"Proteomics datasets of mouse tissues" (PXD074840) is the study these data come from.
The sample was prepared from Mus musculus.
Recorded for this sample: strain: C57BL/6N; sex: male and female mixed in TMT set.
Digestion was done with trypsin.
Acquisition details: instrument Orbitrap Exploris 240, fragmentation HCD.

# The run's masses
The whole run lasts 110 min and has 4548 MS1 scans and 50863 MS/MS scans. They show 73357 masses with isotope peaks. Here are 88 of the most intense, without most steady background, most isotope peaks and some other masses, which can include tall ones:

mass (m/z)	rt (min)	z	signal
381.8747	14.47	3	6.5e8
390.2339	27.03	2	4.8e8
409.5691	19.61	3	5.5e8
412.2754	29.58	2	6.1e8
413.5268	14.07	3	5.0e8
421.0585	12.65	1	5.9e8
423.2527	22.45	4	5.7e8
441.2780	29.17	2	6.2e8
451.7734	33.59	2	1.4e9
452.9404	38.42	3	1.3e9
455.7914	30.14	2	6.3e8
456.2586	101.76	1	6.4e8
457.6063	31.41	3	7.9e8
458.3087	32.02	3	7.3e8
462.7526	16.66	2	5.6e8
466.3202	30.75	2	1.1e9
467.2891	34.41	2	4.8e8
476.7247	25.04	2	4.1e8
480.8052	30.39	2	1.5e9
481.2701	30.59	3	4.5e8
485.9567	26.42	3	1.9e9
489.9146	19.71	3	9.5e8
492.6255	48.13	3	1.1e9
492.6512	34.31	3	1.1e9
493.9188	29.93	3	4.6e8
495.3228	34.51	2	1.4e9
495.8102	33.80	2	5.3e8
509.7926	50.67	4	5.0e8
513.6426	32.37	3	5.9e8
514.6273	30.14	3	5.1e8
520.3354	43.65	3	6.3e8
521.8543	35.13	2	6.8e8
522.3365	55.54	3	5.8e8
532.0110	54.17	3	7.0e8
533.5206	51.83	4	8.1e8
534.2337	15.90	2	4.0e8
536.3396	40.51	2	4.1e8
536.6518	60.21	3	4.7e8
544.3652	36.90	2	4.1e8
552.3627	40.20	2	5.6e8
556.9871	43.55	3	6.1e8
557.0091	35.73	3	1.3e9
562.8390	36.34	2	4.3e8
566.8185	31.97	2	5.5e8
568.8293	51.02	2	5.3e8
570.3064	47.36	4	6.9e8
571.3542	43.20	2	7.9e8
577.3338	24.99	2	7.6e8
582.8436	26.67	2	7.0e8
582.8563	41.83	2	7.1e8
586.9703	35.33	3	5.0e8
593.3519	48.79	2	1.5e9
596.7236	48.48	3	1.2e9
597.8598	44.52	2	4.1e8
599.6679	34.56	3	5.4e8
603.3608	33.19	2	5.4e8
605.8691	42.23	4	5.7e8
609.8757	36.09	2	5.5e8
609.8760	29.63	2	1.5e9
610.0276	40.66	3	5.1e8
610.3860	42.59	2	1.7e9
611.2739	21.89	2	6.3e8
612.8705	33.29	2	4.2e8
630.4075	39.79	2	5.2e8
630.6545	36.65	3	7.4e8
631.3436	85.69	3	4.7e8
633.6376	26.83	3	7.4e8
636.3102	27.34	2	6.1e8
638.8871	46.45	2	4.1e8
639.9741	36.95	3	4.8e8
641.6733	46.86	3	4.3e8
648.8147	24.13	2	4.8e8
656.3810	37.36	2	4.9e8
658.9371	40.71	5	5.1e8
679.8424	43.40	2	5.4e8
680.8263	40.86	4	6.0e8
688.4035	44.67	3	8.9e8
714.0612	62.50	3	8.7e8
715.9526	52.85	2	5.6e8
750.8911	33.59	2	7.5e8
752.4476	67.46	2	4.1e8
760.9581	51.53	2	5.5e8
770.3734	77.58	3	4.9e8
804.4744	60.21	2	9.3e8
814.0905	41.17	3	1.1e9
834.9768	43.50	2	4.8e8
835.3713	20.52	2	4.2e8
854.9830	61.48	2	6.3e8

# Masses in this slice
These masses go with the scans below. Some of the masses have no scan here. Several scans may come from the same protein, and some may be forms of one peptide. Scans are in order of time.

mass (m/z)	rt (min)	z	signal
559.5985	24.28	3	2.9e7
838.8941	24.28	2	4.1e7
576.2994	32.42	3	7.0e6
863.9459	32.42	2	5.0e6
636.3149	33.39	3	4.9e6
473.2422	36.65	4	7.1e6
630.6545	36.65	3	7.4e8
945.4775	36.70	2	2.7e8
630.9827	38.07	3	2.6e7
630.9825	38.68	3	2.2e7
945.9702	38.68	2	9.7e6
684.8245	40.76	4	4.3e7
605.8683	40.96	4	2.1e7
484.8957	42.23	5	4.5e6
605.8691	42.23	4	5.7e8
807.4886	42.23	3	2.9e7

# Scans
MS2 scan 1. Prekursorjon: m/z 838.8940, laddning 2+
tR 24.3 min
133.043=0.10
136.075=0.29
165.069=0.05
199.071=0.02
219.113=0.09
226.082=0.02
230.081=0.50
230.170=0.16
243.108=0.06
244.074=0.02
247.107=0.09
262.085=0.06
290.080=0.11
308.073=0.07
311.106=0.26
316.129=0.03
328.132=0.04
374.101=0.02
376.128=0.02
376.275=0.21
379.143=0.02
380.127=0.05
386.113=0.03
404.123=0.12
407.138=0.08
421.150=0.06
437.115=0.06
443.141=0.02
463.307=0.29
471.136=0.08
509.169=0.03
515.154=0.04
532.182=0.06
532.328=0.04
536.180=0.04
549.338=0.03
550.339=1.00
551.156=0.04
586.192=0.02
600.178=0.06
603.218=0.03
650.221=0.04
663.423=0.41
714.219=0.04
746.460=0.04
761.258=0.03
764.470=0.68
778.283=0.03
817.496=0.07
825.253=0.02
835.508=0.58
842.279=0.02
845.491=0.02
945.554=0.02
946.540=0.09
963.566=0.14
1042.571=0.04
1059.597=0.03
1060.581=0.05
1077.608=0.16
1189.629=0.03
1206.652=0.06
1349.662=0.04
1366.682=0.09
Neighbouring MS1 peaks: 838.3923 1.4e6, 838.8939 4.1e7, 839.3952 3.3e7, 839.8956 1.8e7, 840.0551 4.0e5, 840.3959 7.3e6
Suggested sequence: YM(ox)C(cam)ENQATISSK(tmt)
Posterior probability: 0.99
Not ruled out: -
Fragment matches: 133.043 is imm C(cam) | 136.075 is imm Y | 230.170 is intact tag | 243.108 is internal NQ | 247.107 is b2-CH4SO | 262.085 is internal C(cam)E-CO | 290.080 is internal C(cam)E | 308.073 is internal M(ox)C(cam) | 311.106 is b2 | 376.275 is y1 | 386.113 is internal C(cam)EN-H2O | 404.123 is internal C(cam)EN | 407.138 is b3-CH4SO | 437.115 is internal M(ox)C(cam)E | 443.141 is a3 | 463.307 is y2 | 471.136 is b3 | 532.182 is internal C(cam)ENQ | 532.328 is y3-H2O | 536.180 is b4-CH4SO | 550.339 is y3 | 551.156 is internal M(ox)C(cam)EN | 600.178 is b4 | 650.221 is b5-CH4SO | 663.423 is y4 | 714.219 is b5 | 746.460 is y5-H2O | 764.470 is y5 | 778.283 is b6-CH4SO | 817.496 is y6-H2O | 825.253 is b6-NH3 | 835.508 is y6 | 842.279 is b6 | 945.554 is y7-H2O | 946.540 is y7-NH3 | 963.566 is y7 | 1059.597 is y8-H2O | 1060.581 is y8-NH3 | 1077.608 is y8 | 1189.629 is y9-NH3 | 1206.652 is y9 | 1349.662 is y10-NH3 | 1366.682 is y10

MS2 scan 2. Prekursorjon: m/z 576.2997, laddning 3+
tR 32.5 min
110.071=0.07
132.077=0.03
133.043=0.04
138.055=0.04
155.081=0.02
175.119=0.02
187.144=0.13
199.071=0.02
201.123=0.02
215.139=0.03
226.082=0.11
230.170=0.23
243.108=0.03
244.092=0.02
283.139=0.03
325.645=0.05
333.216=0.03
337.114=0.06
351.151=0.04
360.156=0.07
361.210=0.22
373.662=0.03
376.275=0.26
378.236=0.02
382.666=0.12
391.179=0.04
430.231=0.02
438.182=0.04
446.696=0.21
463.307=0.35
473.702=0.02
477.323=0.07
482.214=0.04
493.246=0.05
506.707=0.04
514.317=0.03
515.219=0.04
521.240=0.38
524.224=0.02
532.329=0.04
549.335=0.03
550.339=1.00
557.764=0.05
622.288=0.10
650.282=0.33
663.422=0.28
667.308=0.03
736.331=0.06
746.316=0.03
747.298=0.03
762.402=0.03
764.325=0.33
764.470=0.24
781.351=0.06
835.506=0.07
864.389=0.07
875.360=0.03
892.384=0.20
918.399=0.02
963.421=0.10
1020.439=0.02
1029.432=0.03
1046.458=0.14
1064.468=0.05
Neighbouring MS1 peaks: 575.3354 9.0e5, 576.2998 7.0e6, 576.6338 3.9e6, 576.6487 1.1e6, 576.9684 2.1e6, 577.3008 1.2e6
Compared with scan 1, the neutral mass is about 50.10 Da heavier. The peaks in common include scan 1's y1, y2, y3, y4, y5 and y6. Moved by the same mass: scan 1's b2 to 361.210 (b1 here), b3 to 521.240 (b2 here), b4 to 650.282 (b3 here), b5 to 764.325 (b4 here), b6 to 892.384 (b5 here).
Suggested sequence: (tmt)-MC(cam)ENQATISSK(tmt)
Posterior probability: 0.99
Not ruled out: -
Fragment matches: 133.043 is imm C(cam) | 187.144 is internal TI-CO | 201.123 is internal IS | 215.139 is internal TI | 226.082 is internal EN-H2O | 230.170 is intact tag | 243.108 is internal NQ | 244.092 is internal EN | 333.216 is a1 | 361.210 is b1 | 376.275 is y1 | 463.307 is y2 | 493.246 is a2 | 521.240 is b2 | 532.329 is y3-H2O | 550.339 is y3 | 622.288 is a3 | 650.282 is b3 | 663.422 is y4 | 736.331 is a4 | 746.316 is b4-H2O | 747.298 is b4-NH3 | 764.325 is b4 | 764.470 is y5 | 835.506 is y6 | 864.389 is a5 | 875.360 is b5-NH3 | 892.384 is b5 | 963.421 is b6 | 1046.458 is b7-H2O | 1064.468 is b7

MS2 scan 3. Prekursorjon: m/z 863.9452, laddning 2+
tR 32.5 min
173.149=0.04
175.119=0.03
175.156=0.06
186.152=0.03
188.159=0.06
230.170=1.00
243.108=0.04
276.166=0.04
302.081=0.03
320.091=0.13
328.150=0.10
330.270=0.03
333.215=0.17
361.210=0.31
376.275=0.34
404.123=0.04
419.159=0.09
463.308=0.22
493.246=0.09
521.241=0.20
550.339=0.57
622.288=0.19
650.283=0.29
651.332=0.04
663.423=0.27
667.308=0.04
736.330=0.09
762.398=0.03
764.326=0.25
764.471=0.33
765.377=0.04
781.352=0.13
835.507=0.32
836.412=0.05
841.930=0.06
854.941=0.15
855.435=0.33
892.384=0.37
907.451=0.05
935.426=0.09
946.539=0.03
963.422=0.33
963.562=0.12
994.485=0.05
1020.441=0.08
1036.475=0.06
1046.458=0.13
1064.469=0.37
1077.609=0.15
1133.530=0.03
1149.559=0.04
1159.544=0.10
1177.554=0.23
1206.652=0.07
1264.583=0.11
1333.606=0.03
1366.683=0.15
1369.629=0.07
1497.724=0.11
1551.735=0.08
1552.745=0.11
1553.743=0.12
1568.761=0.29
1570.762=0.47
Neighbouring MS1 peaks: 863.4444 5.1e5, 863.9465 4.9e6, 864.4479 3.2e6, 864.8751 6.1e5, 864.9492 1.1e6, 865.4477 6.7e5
The same neutral mass as scan 2, in a different charge state and at about the same time. The peaks in common include that scan's b6, b7, y1, y2, y3, y4, y5 and y6.
Suggested sequence: (tmt)-MC(cam)ENQATISSK(tmt)
Posterior probability: 0.99
Not ruled out: -
Fragment matches: 230.170 is intact tag | 243.108 is internal NQ | 333.215 is a1 | 361.210 is b1 | 376.275 is y1 | 404.123 is internal C(cam)EN | 463.308 is y2 | 493.246 is a2 | 521.241 is b2 | 550.339 is y3 | 622.288 is a3 | 650.283 is b3 | 663.423 is y4 | 736.330 is a4 | 764.326 is b4 | 764.471 is y5 | 835.507 is y6 | 854.941 is precursor-H2O++ | 855.435 is precursor-NH3++ | 892.384 is b5 | 935.426 is a6 | 946.539 is y7-NH3 | 963.422 is b6 | 963.562 is y7 | 1036.475 is a7 | 1046.458 is b7-H2O | 1064.469 is b7 | 1077.609 is y8 | 1149.559 is a8 | 1159.544 is b8-H2O | 1177.554 is b8 | 1206.652 is y9 | 1264.583 is b9 | 1333.606 is b10-H2O | 1366.683 is y10

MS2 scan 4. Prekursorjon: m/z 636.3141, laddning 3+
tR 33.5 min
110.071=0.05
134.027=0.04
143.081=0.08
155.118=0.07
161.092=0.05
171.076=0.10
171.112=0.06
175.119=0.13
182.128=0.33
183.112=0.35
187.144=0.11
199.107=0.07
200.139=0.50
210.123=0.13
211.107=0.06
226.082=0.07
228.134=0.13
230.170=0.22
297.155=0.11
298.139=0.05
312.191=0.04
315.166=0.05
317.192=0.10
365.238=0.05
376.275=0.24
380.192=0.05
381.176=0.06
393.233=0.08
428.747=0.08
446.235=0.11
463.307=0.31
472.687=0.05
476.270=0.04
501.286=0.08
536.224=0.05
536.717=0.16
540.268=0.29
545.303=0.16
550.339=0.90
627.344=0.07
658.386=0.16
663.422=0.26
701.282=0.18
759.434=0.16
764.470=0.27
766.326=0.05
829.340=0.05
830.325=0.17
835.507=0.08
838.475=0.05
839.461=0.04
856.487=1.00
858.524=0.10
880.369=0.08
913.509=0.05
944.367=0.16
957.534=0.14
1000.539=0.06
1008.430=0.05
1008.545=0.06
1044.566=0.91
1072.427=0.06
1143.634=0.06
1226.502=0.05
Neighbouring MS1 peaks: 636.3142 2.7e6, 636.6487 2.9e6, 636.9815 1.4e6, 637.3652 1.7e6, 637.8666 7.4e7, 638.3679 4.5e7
Relative to scan 1, this peptide measures about 230.15 Da heavier. The peaks in common include that scan's y1, y2, y3, y4, y5 and y6. Moved by the same mass: that scan's b5 to 944.367, b6 to 1072.427.
Suggested sequence: (tmt)-YM(ox)C(cam)EN(deam)QATISSK(tmt)
Posterior probability: 0.95
Not ruled out: -
Fragment matches: 230.170 is intact tag | 365.238 is a1 | 376.275 is y1 | 393.233 is b1 | 463.307 is y2 | 476.270 is b2-CH4SO | 540.268 is b2 | 550.339 is y3 | 663.422 is y4 | 764.470 is y5 | 829.340 is b4 | 835.507 is y6 | 880.369 is b5-CH4SO | 944.367 is b5 | 1008.430 is b6-CH4SO | 1072.427 is b6 | 1226.502 is b8-H2O

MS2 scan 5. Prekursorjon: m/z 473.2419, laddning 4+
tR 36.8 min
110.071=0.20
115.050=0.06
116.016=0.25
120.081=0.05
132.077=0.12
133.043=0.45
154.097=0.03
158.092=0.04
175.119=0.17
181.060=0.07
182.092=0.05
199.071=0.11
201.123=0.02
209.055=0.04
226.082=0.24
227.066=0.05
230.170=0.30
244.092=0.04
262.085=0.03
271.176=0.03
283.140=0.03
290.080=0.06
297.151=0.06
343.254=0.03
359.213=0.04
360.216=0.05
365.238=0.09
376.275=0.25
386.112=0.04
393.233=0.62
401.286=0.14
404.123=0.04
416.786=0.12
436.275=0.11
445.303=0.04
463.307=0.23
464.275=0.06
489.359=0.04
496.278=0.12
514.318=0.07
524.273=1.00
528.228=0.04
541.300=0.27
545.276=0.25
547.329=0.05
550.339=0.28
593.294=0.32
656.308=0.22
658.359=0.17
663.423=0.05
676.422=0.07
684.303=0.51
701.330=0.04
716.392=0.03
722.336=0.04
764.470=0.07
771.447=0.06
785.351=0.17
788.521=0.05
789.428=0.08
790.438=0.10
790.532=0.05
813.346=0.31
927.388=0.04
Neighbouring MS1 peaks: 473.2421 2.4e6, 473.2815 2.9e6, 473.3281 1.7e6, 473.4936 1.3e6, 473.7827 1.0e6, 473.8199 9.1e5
Against scan 2, the neutral mass is about 163.06 Da heavier. Shared peaks include that scan's y1, y2, y3, y4 and y5. Moved by the same mass: scan 2's b1 to 524.273 (b2 here), b2 to 684.303 (b3 here), b3 to 813.346 (b4 here), b4 to 927.388 (b5 here).
Suggested sequence: (tmt)-YMC(cam)ENQATISSK(tmt)
Posterior probability: 0.99
Not ruled out: -
Fragment matches: 133.043 is imm C(cam) | 201.123 is internal IS | 226.082 is internal EN-H2O | 230.170 is intact tag | 244.092 is internal EN | 262.085 is internal C(cam)E-CO | 290.080 is internal C(cam)E | 365.238 is a1 | 376.275 is y1 | 386.112 is internal C(cam)EN-H2O | 393.233 is b1 | 404.123 is internal C(cam)EN | 463.307 is y2 | 496.278 is a2 | 524.273 is b2 | 550.339 is y3 | 656.308 is a3 | 663.423 is y4 | 684.303 is b3 | 764.470 is y5 | 785.351 is a4 | 813.346 is b4 | 927.388 is b5

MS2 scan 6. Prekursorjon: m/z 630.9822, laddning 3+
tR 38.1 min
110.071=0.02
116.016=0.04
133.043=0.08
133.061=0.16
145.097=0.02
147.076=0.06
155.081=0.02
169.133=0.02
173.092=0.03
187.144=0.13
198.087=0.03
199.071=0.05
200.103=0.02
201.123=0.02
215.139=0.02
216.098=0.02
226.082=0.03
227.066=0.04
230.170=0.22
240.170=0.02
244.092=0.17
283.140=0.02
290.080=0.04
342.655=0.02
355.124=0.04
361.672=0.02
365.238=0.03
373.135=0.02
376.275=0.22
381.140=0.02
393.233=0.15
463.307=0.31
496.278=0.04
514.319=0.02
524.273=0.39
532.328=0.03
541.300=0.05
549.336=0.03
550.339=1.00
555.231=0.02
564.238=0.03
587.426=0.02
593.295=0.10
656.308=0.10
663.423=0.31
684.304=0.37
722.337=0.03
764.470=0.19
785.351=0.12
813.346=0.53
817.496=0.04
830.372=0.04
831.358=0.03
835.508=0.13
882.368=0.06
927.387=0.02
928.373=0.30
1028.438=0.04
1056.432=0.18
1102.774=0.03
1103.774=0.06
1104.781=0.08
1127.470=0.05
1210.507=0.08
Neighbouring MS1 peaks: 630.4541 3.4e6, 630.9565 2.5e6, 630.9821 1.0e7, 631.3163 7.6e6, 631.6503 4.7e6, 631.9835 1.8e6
Against scan 5, the neutral mass is about 0.99 Da heavier. Shared peaks include that scan's b2, b3, b4, y1, y2, y3, y4 and y5. Shifted by that mass: that scan's b5 to 928.373.
Suggested sequence: (tmt)-YMC(cam)EN(deam)QATISSK(tmt)
Posterior probability: 0.80
Not ruled out: (tmt)-YMC(cam)ENQ(deam)ATISSK(tmt) (confidence 0.20)
Fragment matches for the first candidate: 133.043 is imm C(cam) | 145.097 is internal AT-CO | 155.081 is internal AT-H2O | 173.092 is internal AT | 187.144 is internal TI-CO | 200.103 is internal QA | 201.123 is internal IS | 215.139 is internal TI | 216.098 is internal N(deam)Q-CO | 230.170 is intact tag | 244.092 is internal N(deam)Q | 290.080 is internal C(cam)E | 355.124 is internal EN(deam)Q-H2O | 365.238 is a1 | 373.135 is internal EN(deam)Q | 376.275 is y1 | 393.233 is b1 | 463.307 is y2 | 496.278 is a2 | 524.273 is b2 | 532.328 is y3-H2O | 550.339 is y3 | 656.308 is a3 | 663.423 is y4 | 684.304 is b3 | 764.470 is y5 | 785.351 is a4 | 813.346 is b4 | 817.496 is y6-H2O | 835.508 is y6 | 928.373 is b5 | 1028.438 is a6 | 1056.432 is b6 | 1127.470 is b7 | 1210.507 is b8-H2O

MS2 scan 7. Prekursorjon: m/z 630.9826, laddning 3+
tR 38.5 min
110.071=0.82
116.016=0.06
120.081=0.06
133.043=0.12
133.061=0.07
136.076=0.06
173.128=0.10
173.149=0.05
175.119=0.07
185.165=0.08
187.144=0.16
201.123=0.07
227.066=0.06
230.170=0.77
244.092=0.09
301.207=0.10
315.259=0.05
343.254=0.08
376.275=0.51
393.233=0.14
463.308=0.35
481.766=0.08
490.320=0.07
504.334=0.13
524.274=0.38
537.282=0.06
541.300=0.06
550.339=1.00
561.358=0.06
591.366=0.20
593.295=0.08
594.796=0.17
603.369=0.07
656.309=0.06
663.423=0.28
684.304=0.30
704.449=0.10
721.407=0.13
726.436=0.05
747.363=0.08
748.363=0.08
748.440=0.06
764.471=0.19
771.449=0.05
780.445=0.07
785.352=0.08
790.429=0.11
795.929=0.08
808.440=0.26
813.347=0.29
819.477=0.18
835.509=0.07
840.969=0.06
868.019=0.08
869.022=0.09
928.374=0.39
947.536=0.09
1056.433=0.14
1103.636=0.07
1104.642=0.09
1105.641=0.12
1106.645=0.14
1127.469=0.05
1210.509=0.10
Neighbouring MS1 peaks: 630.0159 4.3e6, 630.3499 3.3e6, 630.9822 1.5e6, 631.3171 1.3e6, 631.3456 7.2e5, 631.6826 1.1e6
Relative to scan 5, the neutral mass is about 0.99 Da heavier. Shared peaks include scan 5's b2, b3, b4, y1, y2, y3, y4 and y5. Shifted by that mass: that scan's b5 to 928.374.
Suggested sequence: (tmt)-YMC(cam)EN(deam)QATISSK(tmt)
Posterior probability: 0.98
Not ruled out: -
Fragment matches: 133.043 is imm C(cam) | 136.076 is imm Y | 173.128 is internal IS-CO | 201.123 is internal IS | 230.170 is intact tag | 244.092 is internal N(deam)Q | 376.275 is y1 | 393.233 is b1 | 463.308 is y2 | 524.274 is b2 | 550.339 is y3 | 656.309 is a3 | 663.423 is y4 | 684.304 is b3 | 764.471 is y5 | 785.352 is a4 | 813.347 is b4 | 835.509 is y6 | 928.374 is b5 | 1056.433 is b6 | 1127.469 is b7 | 1210.509 is b8-H2O

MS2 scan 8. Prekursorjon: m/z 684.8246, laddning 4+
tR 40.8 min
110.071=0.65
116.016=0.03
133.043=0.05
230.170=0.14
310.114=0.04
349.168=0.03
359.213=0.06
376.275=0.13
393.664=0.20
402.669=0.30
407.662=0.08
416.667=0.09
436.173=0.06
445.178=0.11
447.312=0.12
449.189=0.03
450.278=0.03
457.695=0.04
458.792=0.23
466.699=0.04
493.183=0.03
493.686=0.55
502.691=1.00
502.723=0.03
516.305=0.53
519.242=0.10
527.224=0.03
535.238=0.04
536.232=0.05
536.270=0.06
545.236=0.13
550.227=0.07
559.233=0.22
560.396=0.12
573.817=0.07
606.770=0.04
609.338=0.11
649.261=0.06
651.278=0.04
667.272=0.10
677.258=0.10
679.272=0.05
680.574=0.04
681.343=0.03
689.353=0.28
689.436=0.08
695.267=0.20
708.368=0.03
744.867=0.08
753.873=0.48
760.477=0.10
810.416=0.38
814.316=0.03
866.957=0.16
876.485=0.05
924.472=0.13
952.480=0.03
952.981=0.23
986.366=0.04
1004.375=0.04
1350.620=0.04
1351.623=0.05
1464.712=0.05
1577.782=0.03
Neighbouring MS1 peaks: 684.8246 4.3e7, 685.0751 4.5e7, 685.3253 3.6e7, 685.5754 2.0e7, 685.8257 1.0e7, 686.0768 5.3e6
Suggested sequence: (tmt)-EC(cam)C(cam)H(ox)GDLLEC(cam)ADDRAELAK(tmt)
Posterior probability: 0.75
Not ruled out: another sequence or form (confidence 0.25)
Fragment matches: 110.071 is imm H | 133.043 is imm C(cam) | 230.170 is intact tag | 359.213 is b1 | 376.275 is y1 | 407.662 is b4-H2O++ | 416.667 is b4++ | 436.173 is b5-H2O++ | 445.178 is b5++ | 447.312 is y2 | 450.278 is y6-NH3++ | 458.792 is y6++ | 493.686 is b6-H2O++ | 502.691 is b6++ | 516.305 is y7++ | 519.242 is b2 | 550.227 is b7-H2O++ | 559.233 is b7++ | 560.396 is y3 | 573.817 is y8++ | 606.770 is b8-H2O++ | 609.338 is y9++ | 651.278 is a3 | 679.272 is b3 | 680.574 is precursor-NH3++++ | 689.353 is y10++ | 689.436 is y4 | 744.867 is y11-H2O++ | 753.873 is y11++ | 760.477 is y5 | 810.416 is y12++ | 814.316 is b4-H2O | 866.957 is y13++ | 924.472 is y14++ | 952.981 is y15++ | 986.366 is b6-H2O | 1004.375 is b6

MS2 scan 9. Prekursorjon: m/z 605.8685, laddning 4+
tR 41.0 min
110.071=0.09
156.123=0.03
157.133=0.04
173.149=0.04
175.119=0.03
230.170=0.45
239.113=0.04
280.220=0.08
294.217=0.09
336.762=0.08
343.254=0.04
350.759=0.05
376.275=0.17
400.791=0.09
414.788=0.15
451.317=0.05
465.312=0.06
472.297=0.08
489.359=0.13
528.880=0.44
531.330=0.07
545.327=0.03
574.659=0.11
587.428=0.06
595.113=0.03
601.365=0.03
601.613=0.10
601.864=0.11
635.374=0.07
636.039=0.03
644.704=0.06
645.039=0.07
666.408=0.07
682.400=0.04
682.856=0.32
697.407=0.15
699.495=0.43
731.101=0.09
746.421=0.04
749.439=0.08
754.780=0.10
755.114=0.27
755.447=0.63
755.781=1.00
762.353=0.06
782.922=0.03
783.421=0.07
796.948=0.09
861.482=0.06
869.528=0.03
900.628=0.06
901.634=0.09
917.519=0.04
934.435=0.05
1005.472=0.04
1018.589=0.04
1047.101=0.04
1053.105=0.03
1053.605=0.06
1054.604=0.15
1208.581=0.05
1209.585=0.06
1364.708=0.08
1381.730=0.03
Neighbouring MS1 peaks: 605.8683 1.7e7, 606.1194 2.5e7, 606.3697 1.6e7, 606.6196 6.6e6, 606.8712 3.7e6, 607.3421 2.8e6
Suggested sequence: (tmt)-K(tmt)LQTC(cam)C(cam)DK(tmt)PLLK(tmt)
Posterior probability: 0.99
Not ruled out: -
Fragment matches: 230.170 is intact tag | 294.217 is b1++ | 350.759 is b2++ | 376.275 is y1 | 414.788 is b3++ | 465.312 is b4++ | 489.359 is y2 | 528.880 is y5++ | 545.327 is b5++ | 574.659 is b8+++ | 587.428 is b1 | 601.365 is precursor-H2O++++ | 601.613 is precursor-NH3++++ | 601.864 is precursor-NH3++++ iso1 | 644.704 is b10+++ | 645.039 is b10+++ iso1 | 666.408 is y7++ | 682.400 is b11+++ | 682.856 is b7++ | 699.495 is y4 | 746.421 is y8++ | 796.948 is y9++ | 861.482 is b8++ | 917.519 is y11++ | 1364.708 is b7

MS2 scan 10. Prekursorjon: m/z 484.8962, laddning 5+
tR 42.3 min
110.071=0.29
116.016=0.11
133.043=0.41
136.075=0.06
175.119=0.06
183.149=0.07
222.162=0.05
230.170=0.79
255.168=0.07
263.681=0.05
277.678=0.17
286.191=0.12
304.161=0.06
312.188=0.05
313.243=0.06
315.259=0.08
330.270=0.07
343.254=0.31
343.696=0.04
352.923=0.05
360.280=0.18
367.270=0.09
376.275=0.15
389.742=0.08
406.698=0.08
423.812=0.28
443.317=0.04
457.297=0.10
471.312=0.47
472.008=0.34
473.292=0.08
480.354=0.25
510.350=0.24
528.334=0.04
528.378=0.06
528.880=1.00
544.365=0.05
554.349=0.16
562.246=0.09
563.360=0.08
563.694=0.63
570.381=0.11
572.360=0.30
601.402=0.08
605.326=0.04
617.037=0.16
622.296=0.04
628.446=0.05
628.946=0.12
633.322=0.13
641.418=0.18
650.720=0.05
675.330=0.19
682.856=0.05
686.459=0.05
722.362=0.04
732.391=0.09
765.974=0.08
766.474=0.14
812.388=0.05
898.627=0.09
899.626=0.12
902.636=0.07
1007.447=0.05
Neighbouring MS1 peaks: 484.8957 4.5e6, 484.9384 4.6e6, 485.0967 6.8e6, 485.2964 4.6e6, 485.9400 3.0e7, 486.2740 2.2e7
Suggested sequence: (tmt)-LQTC(cam)C(cam)DK(tmt)PLLK(tmt)K(tmt)
Posterior probability: 0.99
Not ruled out: -
Fragment matches: 133.043 is imm C(cam) | 230.170 is intact tag | 315.259 is a1 | 343.254 is b1 | 352.923 is y5+++ | 367.270 is y2++ | 376.275 is y1 | 423.812 is y3++ | 443.317 is a2 | 471.312 is b2 | 472.008 is y6+++ | 473.292 is internal DK(tmt) | 480.354 is y4++ | 510.350 is y7+++ | 528.880 is y5++ | 544.365 is a3 | 554.349 is b3-H2O | 563.694 is y8+++ | 572.360 is b3 | 617.037 is y9+++ | 633.322 is internal C(cam)DK(tmt) | 650.720 is y10+++ | 682.856 is b7++ | 732.391 is b4 | 1007.447 is b6

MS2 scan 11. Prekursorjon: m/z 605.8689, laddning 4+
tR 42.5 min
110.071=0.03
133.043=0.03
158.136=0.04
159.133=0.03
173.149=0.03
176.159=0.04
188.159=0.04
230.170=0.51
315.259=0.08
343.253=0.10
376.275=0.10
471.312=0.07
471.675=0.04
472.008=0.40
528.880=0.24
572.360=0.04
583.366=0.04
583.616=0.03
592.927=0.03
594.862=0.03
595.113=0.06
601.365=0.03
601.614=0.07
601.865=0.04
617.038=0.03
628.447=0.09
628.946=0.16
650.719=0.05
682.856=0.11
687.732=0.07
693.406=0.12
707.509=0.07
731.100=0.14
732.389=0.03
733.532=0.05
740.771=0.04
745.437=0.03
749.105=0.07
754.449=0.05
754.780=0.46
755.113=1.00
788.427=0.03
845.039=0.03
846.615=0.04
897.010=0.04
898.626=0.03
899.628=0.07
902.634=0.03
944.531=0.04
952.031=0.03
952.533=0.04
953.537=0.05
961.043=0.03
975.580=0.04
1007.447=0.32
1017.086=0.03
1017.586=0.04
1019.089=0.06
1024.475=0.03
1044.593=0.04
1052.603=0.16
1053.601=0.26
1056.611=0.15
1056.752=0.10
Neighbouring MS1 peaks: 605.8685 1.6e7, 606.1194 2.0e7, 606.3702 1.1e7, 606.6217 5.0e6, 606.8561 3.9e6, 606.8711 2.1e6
Same neutral mass as scan 10, at another charge and at about the same time. Recurring here: scan 10's b4, b6, b7++, y1, y5++, y6+++, y9+++ and y10+++.
Suggested sequence: (tmt)-LQTC(cam)C(cam)DK(tmt)PLLK(tmt)K(tmt)
Posterior probability: 0.99
Not ruled out: -
Fragment matches: 133.043 is imm C(cam) | 230.170 is intact tag | 315.259 is a1 | 343.253 is b1 | 376.275 is y1 | 471.312 is b2 | 472.008 is y6+++ | 528.880 is y5++ | 572.360 is b3 | 601.365 is precursor-H2O++++ | 601.614 is precursor-NH3++++ | 601.865 is precursor-NH3++++ iso1 | 617.038 is y9+++ | 650.719 is y10+++ | 682.856 is b7++ | 693.406 is y11+++ | 707.509 is y6++ | 732.389 is b4 | 733.532 is y2 | 845.039 is y8++ | 846.615 is y3 | 975.580 is y10++ | 1007.447 is b6 | 1056.752 is y5

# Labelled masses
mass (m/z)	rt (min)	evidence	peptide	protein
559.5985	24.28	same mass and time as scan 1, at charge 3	YM(ox)C(cam)ENQATISSK(tmt)	Alb
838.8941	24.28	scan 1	YM(ox)C(cam)ENQATISSK(tmt)	Alb
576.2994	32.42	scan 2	(tmt)-MC(cam)ENQATISSK(tmt)	Alb
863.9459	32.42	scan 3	(tmt)-MC(cam)ENQATISSK(tmt)	Alb
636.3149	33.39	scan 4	(tmt)-YM(ox)C(cam)EN(deam)QATISSK(tmt)	Alb
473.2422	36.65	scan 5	(tmt)-YMC(cam)ENQATISSK(tmt)	Alb
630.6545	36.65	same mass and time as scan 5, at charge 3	(tmt)-YMC(cam)ENQATISSK(tmt)	Alb
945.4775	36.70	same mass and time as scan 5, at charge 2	(tmt)-YMC(cam)ENQATISSK(tmt)	Alb
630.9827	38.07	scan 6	(tmt)-YMC(cam)EN(deam)QATISSK(tmt) (site uncertain)	Alb
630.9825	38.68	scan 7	(tmt)-YMC(cam)EN(deam)QATISSK(tmt)	Alb
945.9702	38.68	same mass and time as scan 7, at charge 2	(tmt)-YMC(cam)EN(deam)QATISSK(tmt)	Alb
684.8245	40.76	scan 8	(tmt)-EC(cam)C(cam)H(ox)GDLLEC(cam)ADDRAELAK(tmt) (uncertain)	Alb, if the peptide is right
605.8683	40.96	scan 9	(tmt)-K(tmt)LQTC(cam)C(cam)DK(tmt)PLLK(tmt)	Alb
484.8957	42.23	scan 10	(tmt)-LQTC(cam)C(cam)DK(tmt)PLLK(tmt)K(tmt)	Alb
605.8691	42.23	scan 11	(tmt)-LQTC(cam)C(cam)DK(tmt)PLLK(tmt)K(tmt)	Alb
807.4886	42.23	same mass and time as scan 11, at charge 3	(tmt)-LQTC(cam)C(cam)DK(tmt)PLLK(tmt)K(tmt)	Alb

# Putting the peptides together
- Scans 1, 2, 3, 4, 5, 6, 7, 9, 10 and 11: 4 peptides of Albumin (Alb, P07724). These scans cover residues 287-310 of its 608 residues. Scan 8 may belong here too.